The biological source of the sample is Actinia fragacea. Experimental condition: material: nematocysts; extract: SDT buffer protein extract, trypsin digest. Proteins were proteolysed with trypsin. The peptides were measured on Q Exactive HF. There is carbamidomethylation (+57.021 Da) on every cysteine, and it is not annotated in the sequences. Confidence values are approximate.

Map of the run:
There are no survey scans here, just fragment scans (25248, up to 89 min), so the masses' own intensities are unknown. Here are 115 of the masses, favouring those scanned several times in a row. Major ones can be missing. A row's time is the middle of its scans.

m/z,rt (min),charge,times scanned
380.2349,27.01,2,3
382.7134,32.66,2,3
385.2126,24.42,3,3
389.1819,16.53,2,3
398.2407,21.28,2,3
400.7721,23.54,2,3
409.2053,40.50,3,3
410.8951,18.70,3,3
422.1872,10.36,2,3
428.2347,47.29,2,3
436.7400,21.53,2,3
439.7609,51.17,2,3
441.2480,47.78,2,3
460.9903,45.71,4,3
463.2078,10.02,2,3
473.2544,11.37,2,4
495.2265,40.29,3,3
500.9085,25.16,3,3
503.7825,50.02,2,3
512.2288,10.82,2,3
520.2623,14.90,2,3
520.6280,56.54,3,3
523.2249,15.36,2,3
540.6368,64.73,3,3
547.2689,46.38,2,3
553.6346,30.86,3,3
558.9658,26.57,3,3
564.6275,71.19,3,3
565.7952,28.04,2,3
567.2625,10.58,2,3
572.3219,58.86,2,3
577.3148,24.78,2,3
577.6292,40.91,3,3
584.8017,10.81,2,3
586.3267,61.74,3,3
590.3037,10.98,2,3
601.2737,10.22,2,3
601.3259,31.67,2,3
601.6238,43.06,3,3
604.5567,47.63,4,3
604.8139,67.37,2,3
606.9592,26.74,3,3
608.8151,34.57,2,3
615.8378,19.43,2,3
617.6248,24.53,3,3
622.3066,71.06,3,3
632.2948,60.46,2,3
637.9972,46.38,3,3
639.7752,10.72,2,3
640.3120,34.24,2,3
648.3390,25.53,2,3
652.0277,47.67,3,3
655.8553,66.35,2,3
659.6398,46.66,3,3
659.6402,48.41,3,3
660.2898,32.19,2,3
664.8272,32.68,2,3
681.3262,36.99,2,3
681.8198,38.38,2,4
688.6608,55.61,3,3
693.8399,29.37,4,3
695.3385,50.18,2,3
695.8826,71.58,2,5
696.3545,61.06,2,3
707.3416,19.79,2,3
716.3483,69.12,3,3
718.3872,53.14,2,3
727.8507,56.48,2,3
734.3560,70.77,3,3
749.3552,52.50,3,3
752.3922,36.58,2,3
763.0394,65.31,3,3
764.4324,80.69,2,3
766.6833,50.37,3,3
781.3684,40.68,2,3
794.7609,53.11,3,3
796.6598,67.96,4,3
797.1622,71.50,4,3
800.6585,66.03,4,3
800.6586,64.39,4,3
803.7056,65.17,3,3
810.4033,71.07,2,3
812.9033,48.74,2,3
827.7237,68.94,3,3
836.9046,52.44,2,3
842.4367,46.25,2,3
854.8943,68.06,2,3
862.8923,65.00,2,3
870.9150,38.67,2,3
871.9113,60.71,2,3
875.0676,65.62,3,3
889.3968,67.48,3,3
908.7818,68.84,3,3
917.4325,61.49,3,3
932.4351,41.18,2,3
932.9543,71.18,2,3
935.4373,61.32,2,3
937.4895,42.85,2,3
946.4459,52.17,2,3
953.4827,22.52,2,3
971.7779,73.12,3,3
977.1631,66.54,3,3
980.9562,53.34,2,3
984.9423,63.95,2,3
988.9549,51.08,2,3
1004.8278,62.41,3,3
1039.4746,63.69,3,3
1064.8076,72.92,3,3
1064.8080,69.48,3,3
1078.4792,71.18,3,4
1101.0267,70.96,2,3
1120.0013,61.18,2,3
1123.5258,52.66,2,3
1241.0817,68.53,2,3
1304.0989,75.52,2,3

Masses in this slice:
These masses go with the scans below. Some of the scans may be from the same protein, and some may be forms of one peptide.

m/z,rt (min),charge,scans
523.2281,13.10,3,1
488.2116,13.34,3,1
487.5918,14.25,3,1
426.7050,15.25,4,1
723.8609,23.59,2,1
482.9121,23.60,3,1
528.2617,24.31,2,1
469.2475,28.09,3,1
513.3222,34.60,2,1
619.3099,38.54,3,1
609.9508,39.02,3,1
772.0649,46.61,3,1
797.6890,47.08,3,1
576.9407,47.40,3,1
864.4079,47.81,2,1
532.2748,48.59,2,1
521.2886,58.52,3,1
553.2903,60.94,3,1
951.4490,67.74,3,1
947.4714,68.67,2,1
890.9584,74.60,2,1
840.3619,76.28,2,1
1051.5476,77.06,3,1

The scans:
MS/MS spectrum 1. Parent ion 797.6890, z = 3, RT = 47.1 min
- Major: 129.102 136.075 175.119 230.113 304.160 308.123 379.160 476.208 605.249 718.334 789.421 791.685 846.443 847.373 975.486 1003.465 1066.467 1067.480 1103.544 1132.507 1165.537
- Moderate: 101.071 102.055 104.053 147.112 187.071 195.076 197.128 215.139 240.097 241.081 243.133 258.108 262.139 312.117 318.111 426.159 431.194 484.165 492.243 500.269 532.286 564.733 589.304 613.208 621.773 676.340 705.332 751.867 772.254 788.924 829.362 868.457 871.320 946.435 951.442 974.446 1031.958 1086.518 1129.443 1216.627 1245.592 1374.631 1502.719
Assignment: QEADGECVKELEGVELEGDER
Match probability: 99%
Alternatives: none
From: Tropomyosin-2-like (LOC116295717, A0A6P8I3W1, Actinia tenebrosa)
Fragment annotation:
175.119  y1 +R
304.160  y2 +E
476.208  y4 +GD
605.249  y5 +E
718.334  y6 +L
847.373  y7 +E
946.435  y8 +V
1003.465  y9 +G
1132.507  y10 +E
1245.592  y11 +L
1374.631  y12 +E
1502.719  y13 +K
751.867  y13^2
974.446  y17^2
1031.958  y18^2 +D
1067.480  y19^2 +A
258.108  b2 +QE
829.362  y7-18
240.097  b2-18
241.081  b2-17
312.117  b3-17
426.159  b4-18
484.165  b5-17
613.208  b6-17
772.254  b7-18
871.320  b8-18
1129.443  b10-17
564.733  b10-18^2
621.773  b11-17^2
101.071  a1
230.113  a2
791.685  parent-18^3
187.071  internal AD
215.139  internal EL-28
243.133  internal EL
500.269  internal KELE
102.055  imm E

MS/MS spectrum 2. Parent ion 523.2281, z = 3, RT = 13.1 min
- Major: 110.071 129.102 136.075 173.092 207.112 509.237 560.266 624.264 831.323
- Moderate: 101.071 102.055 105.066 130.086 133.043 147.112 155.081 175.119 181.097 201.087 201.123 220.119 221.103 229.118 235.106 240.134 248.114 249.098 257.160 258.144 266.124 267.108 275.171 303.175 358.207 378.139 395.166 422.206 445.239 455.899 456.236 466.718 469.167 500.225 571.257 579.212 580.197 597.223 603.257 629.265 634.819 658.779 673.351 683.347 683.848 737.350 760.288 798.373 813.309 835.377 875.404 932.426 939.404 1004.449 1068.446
Assignment: AYQHESDLDSM(ox)QK
Match probability: 99%
Alternatives: none
From: Tropomyosin-2-like (LOC116295717, A0A6P8I3W1, Actinia tenebrosa)
Fragment annotation:
147.112  y1 +K
275.171  y2 +Q
422.206  y3 +M(ox)
509.237  y4 +S
624.264  y5 +D
737.350  y6 +L
939.404  y8 +SD
1068.446  y9 +E
603.257  y10^2 +H
235.106  b2 +AY
500.225  b4 +QH
629.265  b5 +E
831.323  b7 +SD
129.102  y1-18
130.086  y1-17
257.160  y2-18
258.144  y2-17
358.207  y3-64
445.239  y4-64
560.266  y5-64
673.351  y6-64
875.404  y8-64
1004.449  y9-64
571.257  y10-64^2
658.779  y11-17^2
813.309  b7-18
207.112  a2
201.123  internal DL-28
229.118  internal DL
249.098  internal HE-18
266.124  internal QH
267.108  internal HE
395.166  internal QHE
469.167  internal HESD
101.071  imm Q
102.055  imm E
110.071  imm H
136.075  imm Y

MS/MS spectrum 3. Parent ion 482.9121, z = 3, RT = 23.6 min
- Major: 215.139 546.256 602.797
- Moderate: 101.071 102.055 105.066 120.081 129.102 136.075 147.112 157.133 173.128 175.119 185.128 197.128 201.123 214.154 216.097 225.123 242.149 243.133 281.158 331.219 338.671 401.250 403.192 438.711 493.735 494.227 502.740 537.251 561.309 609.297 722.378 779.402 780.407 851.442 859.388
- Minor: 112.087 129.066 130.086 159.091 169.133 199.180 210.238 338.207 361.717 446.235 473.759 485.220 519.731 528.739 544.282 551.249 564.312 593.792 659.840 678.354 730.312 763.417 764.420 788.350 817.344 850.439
Assignment: ELLSQAEDTERR
Match probability: 99%
Alternatives: none
From: Tropomyosin-2-like (LOC116295717, A0A6P8I3W1, Actinia tenebrosa)
Fragment annotation:
175.119  y1 +R
331.219  y2 +R
561.309  y4 +TE
281.158  y4^2
338.671  y5^2 +D
403.192  y6^2 +E
438.711  y7^2 +A
502.740  y8^2 +Q
546.256  y9^2 +S
602.797  y10^2 +L
243.133  b2 +EL
544.282  y4-17
788.350  y6-17
859.388  y7-17
493.735  y8-18^2
494.227  y8-17^2
537.251  y9-18^2
593.792  y10-18^2
225.123  b2-18
338.207  b3-18
102.055  a1
215.139  a2
173.128  internal LS-28
201.123  internal LS
216.097  internal SQ
101.071  imm Q
112.087  imm R-17

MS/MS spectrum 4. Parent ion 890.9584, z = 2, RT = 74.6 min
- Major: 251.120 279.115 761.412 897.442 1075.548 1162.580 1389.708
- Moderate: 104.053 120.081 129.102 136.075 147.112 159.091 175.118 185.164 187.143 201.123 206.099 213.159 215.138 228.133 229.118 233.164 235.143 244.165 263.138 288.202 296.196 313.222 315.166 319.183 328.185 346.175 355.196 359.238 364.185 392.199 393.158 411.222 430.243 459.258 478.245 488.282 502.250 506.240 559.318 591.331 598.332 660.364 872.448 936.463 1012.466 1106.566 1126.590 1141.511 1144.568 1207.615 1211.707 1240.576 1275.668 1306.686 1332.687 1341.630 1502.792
Assignment: MFIGGLSWQTTAEALR
Match probability: 99%
Alternatives: none
From: RNA-binding protein Musashi homolog 2-like (LOC116307714, A0A6P8JAN2, Actinia tenebrosa)
Fragment annotation:
175.118  y1 +R
288.202  y2 +L
359.238  y3 +A
488.282  y4 +E
559.318  y5 +A
660.364  y6 +T
761.412  y7 +T
1075.548  y9 +WQ
1162.580  y10 +S
1275.668  y11 +L
1332.687  y12 +G
1389.708  y13 +G
1502.792  y14 +I
279.115  b2 +MF
392.199  b3 +I
506.240  b5 +GG
872.448  y8-17
1144.568  y10-18
251.120  a2
478.245  a5
201.123  internal LS
228.133  internal IGG
315.166  internal GGLS
104.053  imm M
120.081  imm F
159.091  imm W

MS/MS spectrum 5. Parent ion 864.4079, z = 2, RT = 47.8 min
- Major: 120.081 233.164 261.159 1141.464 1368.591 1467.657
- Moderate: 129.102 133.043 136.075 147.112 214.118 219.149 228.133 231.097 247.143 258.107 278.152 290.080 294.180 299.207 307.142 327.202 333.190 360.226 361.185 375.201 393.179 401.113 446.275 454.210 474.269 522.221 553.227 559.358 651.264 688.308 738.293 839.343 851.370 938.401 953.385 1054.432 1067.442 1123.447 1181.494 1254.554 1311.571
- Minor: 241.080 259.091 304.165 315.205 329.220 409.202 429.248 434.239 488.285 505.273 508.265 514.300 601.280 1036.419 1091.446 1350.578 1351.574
Assignment: IFVGGLSTNTSEEDMK
Match probability: 99%
Alternatives: none
From: RNA-binding protein Musashi homolog 2-like (LOC116307714, A0A6P8JAN2, Actinia tenebrosa)
Fragment annotation:
147.112  y1 +K
278.152  y2 +M
393.179  y3 +D
522.221  y4 +E
651.264  y5 +E
738.293  y6 +S
839.343  y7 +T
953.385  y8 +N
1054.432  y9 +T
1141.464  y10 +S
1254.554  y11 +L
1311.571  y12 +G
1368.591  y13 +G
1467.657  y14 +V
261.159  b2 +IF
360.226  b3 +V
474.269  b5 +GG
129.102  y1-18
1036.419  y9-18
1123.447  y10-18
1350.578  y13-18
1351.574  y13-17
233.164  a2
446.275  a5
214.118  internal VGG
219.149  internal FV-28
228.133  internal GGL
231.097  internal EE-28
241.080  internal EE-18
247.143  internal FV
259.091  internal EE
304.165  internal FVG
327.202  internal VGGL
361.185  internal FVGG
120.081  imm F

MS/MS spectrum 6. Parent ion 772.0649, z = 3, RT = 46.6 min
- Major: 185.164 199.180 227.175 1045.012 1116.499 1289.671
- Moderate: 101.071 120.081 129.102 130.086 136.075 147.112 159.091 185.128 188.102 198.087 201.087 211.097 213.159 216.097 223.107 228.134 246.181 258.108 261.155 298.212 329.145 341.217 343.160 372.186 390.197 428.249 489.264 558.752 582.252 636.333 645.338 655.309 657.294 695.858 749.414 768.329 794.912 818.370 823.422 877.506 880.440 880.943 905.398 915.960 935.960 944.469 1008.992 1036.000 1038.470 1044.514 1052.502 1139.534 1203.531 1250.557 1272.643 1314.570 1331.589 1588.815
Assignment: unknown

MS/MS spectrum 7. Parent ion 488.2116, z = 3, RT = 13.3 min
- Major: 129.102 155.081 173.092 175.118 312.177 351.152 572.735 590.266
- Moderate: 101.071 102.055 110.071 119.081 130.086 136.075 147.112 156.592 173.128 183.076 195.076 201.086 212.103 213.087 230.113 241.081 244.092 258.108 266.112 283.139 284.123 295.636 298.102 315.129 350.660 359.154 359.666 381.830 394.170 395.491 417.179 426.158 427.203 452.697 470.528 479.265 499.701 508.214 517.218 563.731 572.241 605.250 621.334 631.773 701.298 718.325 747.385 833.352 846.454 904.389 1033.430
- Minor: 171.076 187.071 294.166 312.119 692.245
Assignment: EATQEADQYDHR
Match probability: 99%
Alternatives: none
From: Tropomyosin-2-like (LOC116295717, A0A6P8I3W1, Actinia tenebrosa)
Fragment annotation:
175.118  y1 +R
312.177  y2 +H
156.592  y2^2
427.203  y3 +D
590.266  y4 +Y
295.636  y4^2
718.325  y5 +Q
359.666  y5^2
833.352  y6 +D
417.179  y6^2
904.389  y7 +A
452.697  y7^2
1033.430  y8 +E
517.218  y8^2
631.773  y10^2 +TQ
201.086  b2 +EA
294.166  y2-18
701.298  y5-17
350.660  y5-18^2
351.152  y5-17^2
508.214  y8-18^2
572.241  y9-18^2
572.735  y9-17^2
183.076  b2-18
284.123  b3-18
102.055  a1
173.092  a2
187.071  internal AD
212.103  internal TQ-18
230.113  internal TQ
244.092  internal DQ
258.108  internal QE
315.129  internal ADQ
359.154  internal TQE
101.071  imm Q
110.071  imm H
136.075  imm Y

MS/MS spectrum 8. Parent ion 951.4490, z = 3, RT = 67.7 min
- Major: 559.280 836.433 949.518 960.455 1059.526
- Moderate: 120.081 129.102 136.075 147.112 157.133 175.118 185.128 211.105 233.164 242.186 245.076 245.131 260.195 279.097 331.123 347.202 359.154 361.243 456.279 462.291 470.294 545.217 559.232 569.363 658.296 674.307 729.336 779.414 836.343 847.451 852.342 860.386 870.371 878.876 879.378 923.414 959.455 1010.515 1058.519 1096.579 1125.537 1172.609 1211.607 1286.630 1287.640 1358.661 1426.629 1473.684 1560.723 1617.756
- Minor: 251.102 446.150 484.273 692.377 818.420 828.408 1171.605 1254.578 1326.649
Assignment: LKIDVYDYDEGDTNDFIGSTETTLK
Match probability: 99%
Alternatives: none
From: Copine-3 (LOC116306838, A0A6P8J042, Actinia tenebrosa)
Fragment annotation:
147.112  y1 +K
260.195  y2 +L
361.243  y3 +T
462.291  y4 +T
692.377  y6 +TE
779.414  y7 +S
836.433  y8 +G
949.518  y9 +I
1096.579  y10 +F
1211.607  y11 +D
242.186  b2 +LK
470.294  b4 +ID
569.363  b5 +V
847.451  b7 +YD
1010.515  b8 +Y
1125.537  b9 +D
1254.578  b10 +E
1426.629  b12 +GD
878.876  b15^2 +TND
129.102  y1-18
818.420  y8-18
870.371  b15-17^2
331.123  internal DTN
446.150  internal DTND
456.279  internal KIDV
120.081  imm F
136.075  imm Y
879.378  b15^2 M+1
Probably mixed in: IAVGSDADIVVWDPDATR, 2+, precursor 950.48. Ions: y1 175.118, b2 185.128, y3 347.202, y5 559.280, y6 674.307, b8 729.336, y7 860.386, y8 959.455, y9 1058.519, y10 1171.605, y11 1286.630

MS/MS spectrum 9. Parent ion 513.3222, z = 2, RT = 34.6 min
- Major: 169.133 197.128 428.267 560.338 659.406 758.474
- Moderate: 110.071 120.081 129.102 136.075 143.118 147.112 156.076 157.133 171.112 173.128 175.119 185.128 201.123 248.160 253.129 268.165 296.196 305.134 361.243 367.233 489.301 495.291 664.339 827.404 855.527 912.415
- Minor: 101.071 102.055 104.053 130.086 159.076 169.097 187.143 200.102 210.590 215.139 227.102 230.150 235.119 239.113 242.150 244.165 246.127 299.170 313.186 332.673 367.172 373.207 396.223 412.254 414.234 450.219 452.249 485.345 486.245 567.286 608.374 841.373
Assignment: VAPVVAGALTK
Match probability: 99%
Alternatives: none
From: Uncharacterized protein LOC116292764 (LOC116292764, A0A6P8HJF7, Actinia tenebrosa)
Fragment annotation:
147.112  y1 +K
248.160  y2 +T
361.243  y3 +L
489.301  y5 +GA
560.338  y6 +A
659.406  y7 +V
758.474  y8 +V
855.527  y9 +P
428.267  y9^2
171.112  b2 +VA
268.165  b3 +P
367.233  b4 +V
129.102  y1-18
130.086  y1-17
230.150  y2-18
143.118  a2
157.133  internal AL-28
169.097  internal AP
169.133  internal PV-28
185.128  internal AL
187.143  internal LT-28
197.128  internal PV
200.102  internal AGA
215.139  internal LT
242.150  internal GAL
296.196  internal PVV
299.170  internal VAGA
313.186  internal AGAL
495.291  internal PVVAGA

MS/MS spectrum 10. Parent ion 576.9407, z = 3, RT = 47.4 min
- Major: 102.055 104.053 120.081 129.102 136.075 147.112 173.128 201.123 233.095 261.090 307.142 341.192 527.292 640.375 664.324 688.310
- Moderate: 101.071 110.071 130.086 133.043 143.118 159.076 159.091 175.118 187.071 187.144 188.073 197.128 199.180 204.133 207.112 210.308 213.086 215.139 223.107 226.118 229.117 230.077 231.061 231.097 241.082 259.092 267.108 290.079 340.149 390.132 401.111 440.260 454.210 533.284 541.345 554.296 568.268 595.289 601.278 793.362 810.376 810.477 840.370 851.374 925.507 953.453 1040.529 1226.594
Assignment: MEELDADDGLLSVHGK
Match probability: 99%
Alternatives: none
From: Copine-3 (LOC116306838, A0A6P8J042, Actinia tenebrosa)
Fragment annotation:
147.112  y1 +K
204.133  y2 +G
341.192  y3 +H
440.260  y4 +V
527.292  y5 +S
640.375  y6 +L
810.477  y8 +GL
925.507  y9 +D
1040.529  y10 +D
1226.594  y12 +DA
261.090  b2 +ME
390.132  b3 +E
129.102  y1-18
130.086  y1-17
233.095  a2
102.055  imm E
104.053  imm M
110.071  imm H

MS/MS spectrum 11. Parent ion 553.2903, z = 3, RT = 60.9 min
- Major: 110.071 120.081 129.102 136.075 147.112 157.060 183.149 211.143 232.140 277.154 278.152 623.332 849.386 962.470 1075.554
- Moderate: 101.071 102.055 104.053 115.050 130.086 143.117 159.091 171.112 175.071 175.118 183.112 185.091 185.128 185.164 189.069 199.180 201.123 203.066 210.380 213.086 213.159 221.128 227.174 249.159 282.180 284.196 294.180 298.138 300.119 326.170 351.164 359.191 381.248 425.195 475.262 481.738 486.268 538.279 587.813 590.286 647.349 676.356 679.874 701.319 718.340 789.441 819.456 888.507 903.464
Assignment: SDPIAVLLMQDKDGR
Match probability: 99%
Alternatives: none
From: Copine-3 (LOC116306838, A0A6P8J042, Actinia tenebrosa)
Fragment annotation:
175.118  y1 +R
232.140  y2 +G
475.262  y4 +KD
590.286  y5 +D
718.340  y6 +Q
849.386  y7 +M
425.195  y7^2
962.470  y8 +L
481.738  y8^2
1075.554  y9 +L
538.279  y9^2
587.813  y10^2 +V
623.332  y11^2 +A
679.874  y12^2 +I
203.066  b2 +SD
300.119  b3 +P
701.319  y6-17
351.164  y6-17^2
647.349  b12-18^2
175.071  a2
282.180  internal PIA
284.196  internal IAV
326.170  internal DPI
381.248  internal PIAV
101.071  imm Q
104.053  imm M

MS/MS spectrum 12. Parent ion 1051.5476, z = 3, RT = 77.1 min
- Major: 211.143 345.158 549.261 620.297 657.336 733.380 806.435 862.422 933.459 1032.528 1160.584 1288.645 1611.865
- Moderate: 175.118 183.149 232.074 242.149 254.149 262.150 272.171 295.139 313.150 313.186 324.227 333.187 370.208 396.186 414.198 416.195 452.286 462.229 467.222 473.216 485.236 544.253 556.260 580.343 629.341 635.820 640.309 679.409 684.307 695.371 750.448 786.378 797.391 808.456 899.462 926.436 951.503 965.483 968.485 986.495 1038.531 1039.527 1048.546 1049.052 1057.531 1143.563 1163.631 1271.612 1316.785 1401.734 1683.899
Assignment: ACLAQIELSAPTNTAPIIQQVAELASEASR
Match probability: 99%
Alternatives: none
From: Copine-3 (LOC116306838, A0A6P8J042, Actinia tenebrosa)
Fragment annotation:
175.118  y1 +R
262.150  y2 +S
333.187  y3 +A
462.229  y4 +E
549.261  y5 +S
620.297  y6 +A
733.380  y7 +L
862.422  y8 +E
933.459  y9 +A
1032.528  y10 +V
1160.584  y11 +Q
1288.645  y12 +Q
1401.734  y13 +I
1611.865  y15 +PI
806.435  y15^2
1048.546  y20^2
232.074  b2 +AC
345.158  b3 +L
416.195  b4 +A
544.253  b5 +Q
657.336  b6 +I
786.378  b7 +E
899.462  b8 +L
986.495  b9 +S
1057.531  b10 +A
1143.563  y11-17
1271.612  y12-17
635.820  y12-18^2
640.309  b6-17
968.485  b9-18
1039.527  b10-18
629.341  a6
183.149  internal PI-28
211.143  internal PI
242.149  internal QI
295.139  internal PTN-18
313.150  internal PTN
313.186  internal LAQ
324.227  internal PII
370.208  internal IQQ
414.198  internal PTNT
452.286  internal PIIQ
473.216  internal CLAQ
485.236  internal PTNTA
580.343  internal PIIQQ
679.409  internal PIIQQV
1049.052  y20^2 M+1

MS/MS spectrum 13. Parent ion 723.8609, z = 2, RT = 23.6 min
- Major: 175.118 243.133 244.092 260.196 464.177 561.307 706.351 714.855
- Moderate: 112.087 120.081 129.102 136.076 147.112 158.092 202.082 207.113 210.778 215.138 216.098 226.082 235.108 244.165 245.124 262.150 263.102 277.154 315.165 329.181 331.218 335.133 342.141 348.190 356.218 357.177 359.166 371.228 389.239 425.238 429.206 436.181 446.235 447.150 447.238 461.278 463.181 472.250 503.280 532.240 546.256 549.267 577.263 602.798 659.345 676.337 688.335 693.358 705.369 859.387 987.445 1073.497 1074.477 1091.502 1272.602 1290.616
Same neutral mass as scan 3, at another charge and at about the same time. The peaks in common include scan 3's b2, y1, y2, y4, y9^2 and y10^2.
Assignment: ELLSQAEDTERR
Match probability: 99%
Alternatives: none
From: Tropomyosin-2-like (LOC116295717, A0A6P8I3W1, Actinia tenebrosa)
Fragment annotation:
175.118  y1 +R
331.218  y2 +R
561.307  y4 +TE
676.337  y5 +D
1091.502  y9
546.256  y9^2
602.798  y10^2 +L
659.345  y11^2 +L
243.133  b2 +EL
356.218  b3 +L
1272.602  b11
158.092  y1-17
859.387  y7-17
1073.497  y9-18
1074.477  y9-17
425.238  b4-18
215.138  a2
714.855  parent-18^2
329.181  internal LSQ
112.087  imm R-17

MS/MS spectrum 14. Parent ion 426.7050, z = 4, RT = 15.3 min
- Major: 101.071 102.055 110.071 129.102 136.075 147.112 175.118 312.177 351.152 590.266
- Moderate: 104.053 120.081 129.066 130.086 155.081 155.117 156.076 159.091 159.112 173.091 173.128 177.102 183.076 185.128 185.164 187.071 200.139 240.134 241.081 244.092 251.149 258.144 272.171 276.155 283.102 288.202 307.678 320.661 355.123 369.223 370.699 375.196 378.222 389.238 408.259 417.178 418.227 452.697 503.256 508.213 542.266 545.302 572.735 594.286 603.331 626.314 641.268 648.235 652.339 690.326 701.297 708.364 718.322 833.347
Compared with scan 7, this peptide measures about 241.18 Da heavier. The peaks in common include that scan's y1, y2, y4, y5, y6, y6^2 and y7^2.
Assignment: LKEATQEADQYDHR
Match probability: 90%
Alternatives: none
From: Tropomyosin-2-like (LOC116295717, A0A6P8I3W1, Actinia tenebrosa)
Fragment annotation:
175.118  y1 +R
312.177  y2 +H
590.266  y4 +YD
718.322  y5 +Q
833.347  y6 +D
417.178  y6^2
452.697  y7^2 +A
701.297  y5-17
351.152  y5-17^2
508.213  y8-18^2
572.735  y9-17^2
101.071  imm Q
102.055  imm E
110.071  imm H
136.075  imm Y

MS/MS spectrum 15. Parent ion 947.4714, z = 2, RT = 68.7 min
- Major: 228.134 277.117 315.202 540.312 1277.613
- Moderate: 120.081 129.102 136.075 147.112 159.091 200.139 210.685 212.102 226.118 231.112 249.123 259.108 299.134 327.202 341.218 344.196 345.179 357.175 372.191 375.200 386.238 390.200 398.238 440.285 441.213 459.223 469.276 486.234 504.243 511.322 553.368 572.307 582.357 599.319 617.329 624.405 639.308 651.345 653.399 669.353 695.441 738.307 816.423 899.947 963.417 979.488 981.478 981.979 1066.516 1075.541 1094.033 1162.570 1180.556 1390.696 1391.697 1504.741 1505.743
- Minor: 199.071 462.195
Assignment: EFINLPNSYFEPGAPAK
Match probability: 99%
Alternatives: none
From: Uncharacterized protein LOC116292764 (LOC116292764, A0A6P8HJF7, Actinia tenebrosa)
Fragment annotation:
147.112  y1 +K
315.202  y3 +PA
386.238  y4 +A
540.312  y6 +PG
669.353  y7 +E
816.423  y8 +F
979.488  y9 +Y
1066.516  y10 +S
1180.556  y11 +N
1277.613  y12 +P
639.308  y12^2
1390.696  y13 +L
1504.741  y14 +N
277.117  b2 +EF
390.200  b3 +I
504.243  b4 +N
617.329  b5 +L
129.102  y1-18
200.139  y2-18
651.345  y7-18
259.108  b2-18
372.191  b3-18
486.234  b4-18
599.319  b5-18
249.123  a2
212.102  internal PN
226.118  internal PGA
228.134  internal IN
299.134  internal PNS
341.218  internal INL
375.200  internal FIN
462.195  internal PNSY
738.307  internal PNSYFE
120.081  imm F
136.075  imm Y
1391.697  y13 M+1
1505.743  y14 M+1

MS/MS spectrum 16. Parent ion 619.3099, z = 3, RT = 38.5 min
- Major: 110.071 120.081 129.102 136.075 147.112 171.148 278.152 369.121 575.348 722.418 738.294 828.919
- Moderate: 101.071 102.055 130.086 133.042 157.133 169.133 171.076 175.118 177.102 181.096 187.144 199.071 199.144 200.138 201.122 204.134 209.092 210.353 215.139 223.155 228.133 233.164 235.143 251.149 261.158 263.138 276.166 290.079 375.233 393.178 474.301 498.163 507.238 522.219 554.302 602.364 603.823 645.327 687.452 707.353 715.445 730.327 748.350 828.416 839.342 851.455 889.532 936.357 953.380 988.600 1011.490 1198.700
Compared with scan 5, the neutral mass is about 128.11 Da heavier. The peaks in common include that scan's y1, y2, y3, y4, y6, y7 and y8. Moved by the same mass: scan 5's b5 to 602.364 (b6 here).
Assignment: KIFVGGLSTNTSEEDMK
Match probability: 99%
Alternatives: none
From: RNA-binding protein Musashi homolog 2-like (LOC116307714, A0A6P8JAN2, Actinia tenebrosa)
Fragment annotation:
147.112  y1 +K
278.152  y2 +M
393.178  y3 +D
522.219  y4 +E
738.294  y6 +SE
839.342  y7 +T
953.380  y8 +N
602.364  b6
715.445  b7 +L
129.102  y1-18
130.086  y1-17
936.357  y8-17
687.452  a7
228.133  internal GGL
102.055  imm E
120.081  imm F
Probably mixed in: EPCEFTVVTR, 2+, precursor 619.30. Ions: y1 175.118, y2 276.166, y3 375.233, y4 474.301, y5 575.348, y6 722.418, y7 851.455, y8 1011.490

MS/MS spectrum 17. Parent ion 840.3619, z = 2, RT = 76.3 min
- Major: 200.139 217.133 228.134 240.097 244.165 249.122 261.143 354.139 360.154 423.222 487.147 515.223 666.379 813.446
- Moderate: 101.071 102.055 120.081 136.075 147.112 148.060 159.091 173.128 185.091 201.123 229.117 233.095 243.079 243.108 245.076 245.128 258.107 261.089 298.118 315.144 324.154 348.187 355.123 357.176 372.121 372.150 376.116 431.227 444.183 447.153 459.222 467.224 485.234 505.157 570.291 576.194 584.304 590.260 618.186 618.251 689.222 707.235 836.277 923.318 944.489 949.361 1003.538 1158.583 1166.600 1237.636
Assignment: EMEDMAELVEQNLE
Match probability: 99%
Alternatives: none
From: Tropomyosin-2-like (LOC116295717, A0A6P8I3W1, Actinia tenebrosa)
Fragment annotation:
148.060  y1 +E
261.143  y2 +L
261.089  b2 +EM
505.157  b4 +ED
707.235  b6 +MA
836.277  b7 +E
949.361  b8 +L
357.176  y3-18
485.234  y4-18
243.079  b2-18
372.121  b3-18
487.147  b4-18
618.186  b5-18
689.222  b6-18
102.055  a1
233.095  a2
354.139  internal EQN-18
372.150  internal EQN
376.116  internal MED
447.153  internal EDMA
101.071  imm Q
Probably mixed in: EFPFDVMFPPEVPK, 2+, precursor 839.91. Ions: y1 147.112, y2 244.165, y6 666.379, y7 813.446, y8 944.489, y10 1158.583

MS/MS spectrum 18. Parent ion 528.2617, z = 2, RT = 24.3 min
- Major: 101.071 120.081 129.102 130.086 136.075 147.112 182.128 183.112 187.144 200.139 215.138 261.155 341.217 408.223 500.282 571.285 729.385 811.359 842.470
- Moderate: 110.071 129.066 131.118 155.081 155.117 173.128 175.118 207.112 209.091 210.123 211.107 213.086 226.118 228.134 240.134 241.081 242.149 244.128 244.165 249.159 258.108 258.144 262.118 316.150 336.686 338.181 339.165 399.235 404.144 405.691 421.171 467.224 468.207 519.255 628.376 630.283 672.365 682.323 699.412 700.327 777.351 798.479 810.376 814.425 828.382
Assignment: QVQEYFNK
Match probability: 99%
Alternatives: none
From: Copine-3 (LOC116306838, A0A6P8J042, Actinia tenebrosa)
Fragment annotation:
147.112  y1 +K
261.155  y2 +N
408.223  y3 +F
571.285  y4 +Y
700.327  y5 +E
828.382  y6 +Q
228.134  b2 +QV
129.102  y1-18
130.086  y1-17
244.128  y2-17
682.323  y5-18
810.376  y6-18
811.359  y6-17
405.691  y6-18^2
210.123  b2-18
211.107  b2-17
338.181  b3-18
339.165  b3-17
467.224  b4-18
468.207  b4-17
630.283  b5-18
777.351  b6-18
101.071  a1
200.139  a2
519.255  parent-18^2
258.108  internal QE
262.118  internal FN
421.171  internal QEY
120.081  imm F
136.075  imm Y

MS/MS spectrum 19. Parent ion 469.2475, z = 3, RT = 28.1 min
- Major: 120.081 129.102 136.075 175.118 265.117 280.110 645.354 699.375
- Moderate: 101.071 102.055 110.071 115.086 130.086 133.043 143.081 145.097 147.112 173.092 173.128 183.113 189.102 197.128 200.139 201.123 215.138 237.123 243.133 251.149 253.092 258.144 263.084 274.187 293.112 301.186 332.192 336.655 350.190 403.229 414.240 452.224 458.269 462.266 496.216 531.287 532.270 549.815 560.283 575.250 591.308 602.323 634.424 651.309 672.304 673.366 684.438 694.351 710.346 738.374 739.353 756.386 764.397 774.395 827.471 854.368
Assignment: CFTGLKPAQVER
Match probability: 99%
Alternatives: none
From: Aspartate aminotransferase, mitochondrial (LOC116288528, A0A6P8H6T5, Actinia tenebrosa)
Fragment annotation:
175.118  y1 +R
403.229  y3 +VE
531.287  y4 +Q
602.323  y5 +A
699.375  y6 +P
350.190  y6^2
827.471  y7 +K
414.240  y7^2
549.815  y10^2 +TGL
462.266  y8-17^2
133.043  a1
280.110  a2
101.071  imm Q
102.055  imm E
120.081  imm F

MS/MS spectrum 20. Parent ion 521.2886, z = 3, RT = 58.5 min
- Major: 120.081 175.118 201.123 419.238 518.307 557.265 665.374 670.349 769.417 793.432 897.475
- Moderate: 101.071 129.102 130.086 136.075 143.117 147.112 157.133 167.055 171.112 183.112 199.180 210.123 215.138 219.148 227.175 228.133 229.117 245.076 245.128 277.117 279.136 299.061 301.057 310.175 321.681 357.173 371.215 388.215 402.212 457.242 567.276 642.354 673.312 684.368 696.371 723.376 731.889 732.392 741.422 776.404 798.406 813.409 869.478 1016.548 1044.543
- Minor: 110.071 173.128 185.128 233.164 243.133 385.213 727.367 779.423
Assignment: VADRDIVQFVPFR
Match probability: 99%
Alternatives: none
From: Copine-3 (LOC116306838, A0A6P8J042, Actinia tenebrosa)
Fragment annotation:
175.118  y1 +R
419.238  y3 +PF
210.123  y3^2
518.307  y4 +V
665.374  y5 +F
793.432  y6 +Q
696.371  y11^2
731.889  y12^2 +A
171.112  b2 +VA
557.265  b5 +DRD
279.136  b5^2
670.349  b6 +I
769.417  b7 +V
385.213  b7^2
897.475  b8 +Q
1044.543  b9 +F
402.212  y3-17
776.404  y6-17
723.376  y12-17^2
143.117  a2
642.354  a6
741.422  a7
869.478  a8
1016.548  a9
201.123  internal DI-28
228.133  internal VQ
229.117  internal DI
245.128  internal PF
101.071  imm Q
120.081  imm F
732.392  y12^2 M+1

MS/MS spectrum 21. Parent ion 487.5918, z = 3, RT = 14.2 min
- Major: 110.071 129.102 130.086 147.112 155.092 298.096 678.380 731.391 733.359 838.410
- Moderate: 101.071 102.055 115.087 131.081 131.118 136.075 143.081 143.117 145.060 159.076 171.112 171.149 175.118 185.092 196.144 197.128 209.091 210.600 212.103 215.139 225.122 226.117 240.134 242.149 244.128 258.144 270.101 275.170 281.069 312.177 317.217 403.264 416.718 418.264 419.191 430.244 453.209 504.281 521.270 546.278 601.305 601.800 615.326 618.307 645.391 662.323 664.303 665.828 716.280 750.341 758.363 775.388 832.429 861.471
Assignment: LQQTESELEKQK
Match probability: 99%
Alternatives: none
From: Tropomyosin-2-like (LOC116295717, A0A6P8I3W1, Actinia tenebrosa)
Fragment annotation:
147.112  y1 +K
275.170  y2 +Q
403.264  y3 +K
645.391  y5 +LE
861.471  y7 +SE
546.278  y9^2 +TE
242.149  b2 +LQ
129.102  y1-18
130.086  y1-17
258.144  y2-17
601.305  y10-18^2
601.800  y10-17^2
665.828  y11-17^2
225.122  b2-17
101.071  imm Q
102.055  imm E

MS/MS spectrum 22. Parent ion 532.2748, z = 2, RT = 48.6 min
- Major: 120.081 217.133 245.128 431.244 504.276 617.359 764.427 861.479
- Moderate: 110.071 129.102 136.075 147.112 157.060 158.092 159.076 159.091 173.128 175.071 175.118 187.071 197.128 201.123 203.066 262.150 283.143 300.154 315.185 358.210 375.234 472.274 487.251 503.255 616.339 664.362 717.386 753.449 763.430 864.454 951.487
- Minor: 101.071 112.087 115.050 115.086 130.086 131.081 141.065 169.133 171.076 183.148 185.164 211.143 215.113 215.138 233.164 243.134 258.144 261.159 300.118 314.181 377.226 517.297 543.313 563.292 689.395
Assignment: SDPFLEISR
Match probability: 99%
Alternatives: none
From: Copine-3 (LOC116306838, A0A6P8J042, Actinia tenebrosa)
Fragment annotation:
175.118  y1 +R
262.150  y2 +S
375.234  y3 +I
504.276  y4 +E
617.359  y5 +L
764.427  y6 +F
861.479  y7 +P
431.244  y7^2
203.066  b2 +SD
300.118  b3 +P
158.092  y1-17
358.210  y3-17
487.251  y4-17
175.071  a2
173.128  internal IS-28
201.123  internal IS
215.138  internal LE-28
217.133  internal PF-28
233.164  internal FL-28
243.134  internal LE
245.128  internal PF
261.159  internal FL
112.087  imm R-17
120.081  imm F

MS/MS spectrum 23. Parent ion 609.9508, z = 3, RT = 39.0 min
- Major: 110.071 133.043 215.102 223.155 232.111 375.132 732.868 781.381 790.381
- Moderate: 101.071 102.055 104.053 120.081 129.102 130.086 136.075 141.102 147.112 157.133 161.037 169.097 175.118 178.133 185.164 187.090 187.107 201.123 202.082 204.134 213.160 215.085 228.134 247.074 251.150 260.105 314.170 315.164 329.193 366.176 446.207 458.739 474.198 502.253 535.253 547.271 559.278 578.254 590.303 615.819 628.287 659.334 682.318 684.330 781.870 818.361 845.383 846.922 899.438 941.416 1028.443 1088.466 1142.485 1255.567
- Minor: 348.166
Assignment: CVDVVLNSCPHDLDGK
Match probability: 99%
Alternatives: none
From: RNA-binding protein Musashi homolog 2-like (LOC116307714, A0A6P8JAN2, Actinia tenebrosa)
Fragment annotation:
147.112  y1 +K
204.134  y2 +G
547.271  y5 +DLD
684.330  y6 +H
781.381  y7 +P
941.416  y8 +C
1028.443  y9 +S
1142.485  y10 +N
1255.567  y11 +L
628.287  y11^2
260.105  b2 +CV
375.132  b3 +D
474.198  b4 +V
129.102  y1-18
130.086  y1-17
187.107  y2-17
133.043  a1
232.111  a2
446.207  a4
185.164  internal VL-28
202.082  internal NS
213.160  internal VL
215.102  internal VD
228.134  internal LN
314.170  internal VDV
315.164  internal LNS
366.176  internal HDL
578.254  internal PHDLD
110.071  imm H

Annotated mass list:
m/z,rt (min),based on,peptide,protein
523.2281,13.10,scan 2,AYQHESDLDSM(ox)QK,Tropomyosin-2-like (A0A6P8I3W1)
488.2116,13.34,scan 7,EATQEADQYDHR,Tropomyosin-2-like (A0A6P8I3W1)
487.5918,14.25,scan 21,LQQTESELEKQK,Tropomyosin-2-like (A0A6P8I3W1)
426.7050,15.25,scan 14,LKEATQEADQYDHR,Tropomyosin-2-like (A0A6P8I3W1)
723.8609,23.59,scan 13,ELLSQAEDTERR,Tropomyosin-2-like (A0A6P8I3W1)
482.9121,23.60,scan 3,ELLSQAEDTERR,Tropomyosin-2-like (A0A6P8I3W1)
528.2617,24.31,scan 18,QVQEYFNK,Copine-3 (A0A6P8J042)
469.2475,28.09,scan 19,CFTGLKPAQVER,"Aspartate aminotransferase, mitochondrial (A0A6P8H6T5)"
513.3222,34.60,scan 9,VAPVVAGALTK,Uncharacterized protein LOC116292764 (A0A6P8HJF7)
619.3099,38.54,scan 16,KIFVGGLSTNTSEEDMK,RNA-binding protein Musashi homolog 2-like (A0A6P8JAN2)
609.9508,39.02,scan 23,CVDVVLNSCPHDLDGK,RNA-binding protein Musashi homolog 2-like (A0A6P8JAN2)
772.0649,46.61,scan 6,unlabelled,-
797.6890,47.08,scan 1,QEADGECVKELEGVELEGDER,Tropomyosin-2-like (A0A6P8I3W1)
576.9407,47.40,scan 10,MEELDADDGLLSVHGK,Copine-3 (A0A6P8J042)
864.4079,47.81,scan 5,IFVGGLSTNTSEEDMK,RNA-binding protein Musashi homolog 2-like (A0A6P8JAN2)
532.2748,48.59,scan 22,SDPFLEISR,Copine-3 (A0A6P8J042)
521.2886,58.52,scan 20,VADRDIVQFVPFR,Copine-3 (A0A6P8J042)
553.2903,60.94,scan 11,SDPIAVLLMQDKDGR,Copine-3 (A0A6P8J042)
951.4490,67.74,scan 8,LKIDVYDYDEGDTNDFIGSTETTLK,Copine-3 (A0A6P8J042)
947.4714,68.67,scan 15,EFINLPNSYFEPGAPAK,Uncharacterized protein LOC116292764 (A0A6P8HJF7)
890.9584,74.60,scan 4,MFIGGLSWQTTAEALR,RNA-binding protein Musashi homolog 2-like (A0A6P8JAN2)
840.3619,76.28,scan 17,EMEDMAELVEQNLE,Tropomyosin-2-like (A0A6P8I3W1)
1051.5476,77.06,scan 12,ACLAQIELSAPTNTAPIIQQVAELASEASR,Copine-3 (A0A6P8J042)

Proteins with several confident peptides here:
- Scans 1, 2, 3, 7, 13, 14, 17 and 21: 7 peptides of Tropomyosin-2-like (LOC116295717, A0A6P8I3W1, Actinia tenebrosa). These scans cover residues 44-56, 86-106, 114-127, 135-146, 200-211 and 239-252 of its 252 residues.
- Scans 4, 5, 16 and 23: 4 peptides of RNA-binding protein Musashi homolog 2-like (LOC116307714, A0A6P8JAN2, Actinia tenebrosa). These scans cover residues 20-35, 71-86 and 108-124 of its 393 residues.
- Scans 8, 10, 11, 12, 18, 20 and 22: 7 peptides of Copine-3 (LOC116306838, A0A6P8J042, Actinia tenebrosa). These scans cover residues 28-42, 158-166, 209-233, 382-411, 462-490 and 511-518 of its 537 residues.
- Scans 9 and 15: 2 peptides of Uncharacterized protein LOC116292764 (LOC116292764, A0A6P8HJF7, Actinia tenebrosa). These scans cover residues 142-152 and 411-427 of its 433 residues.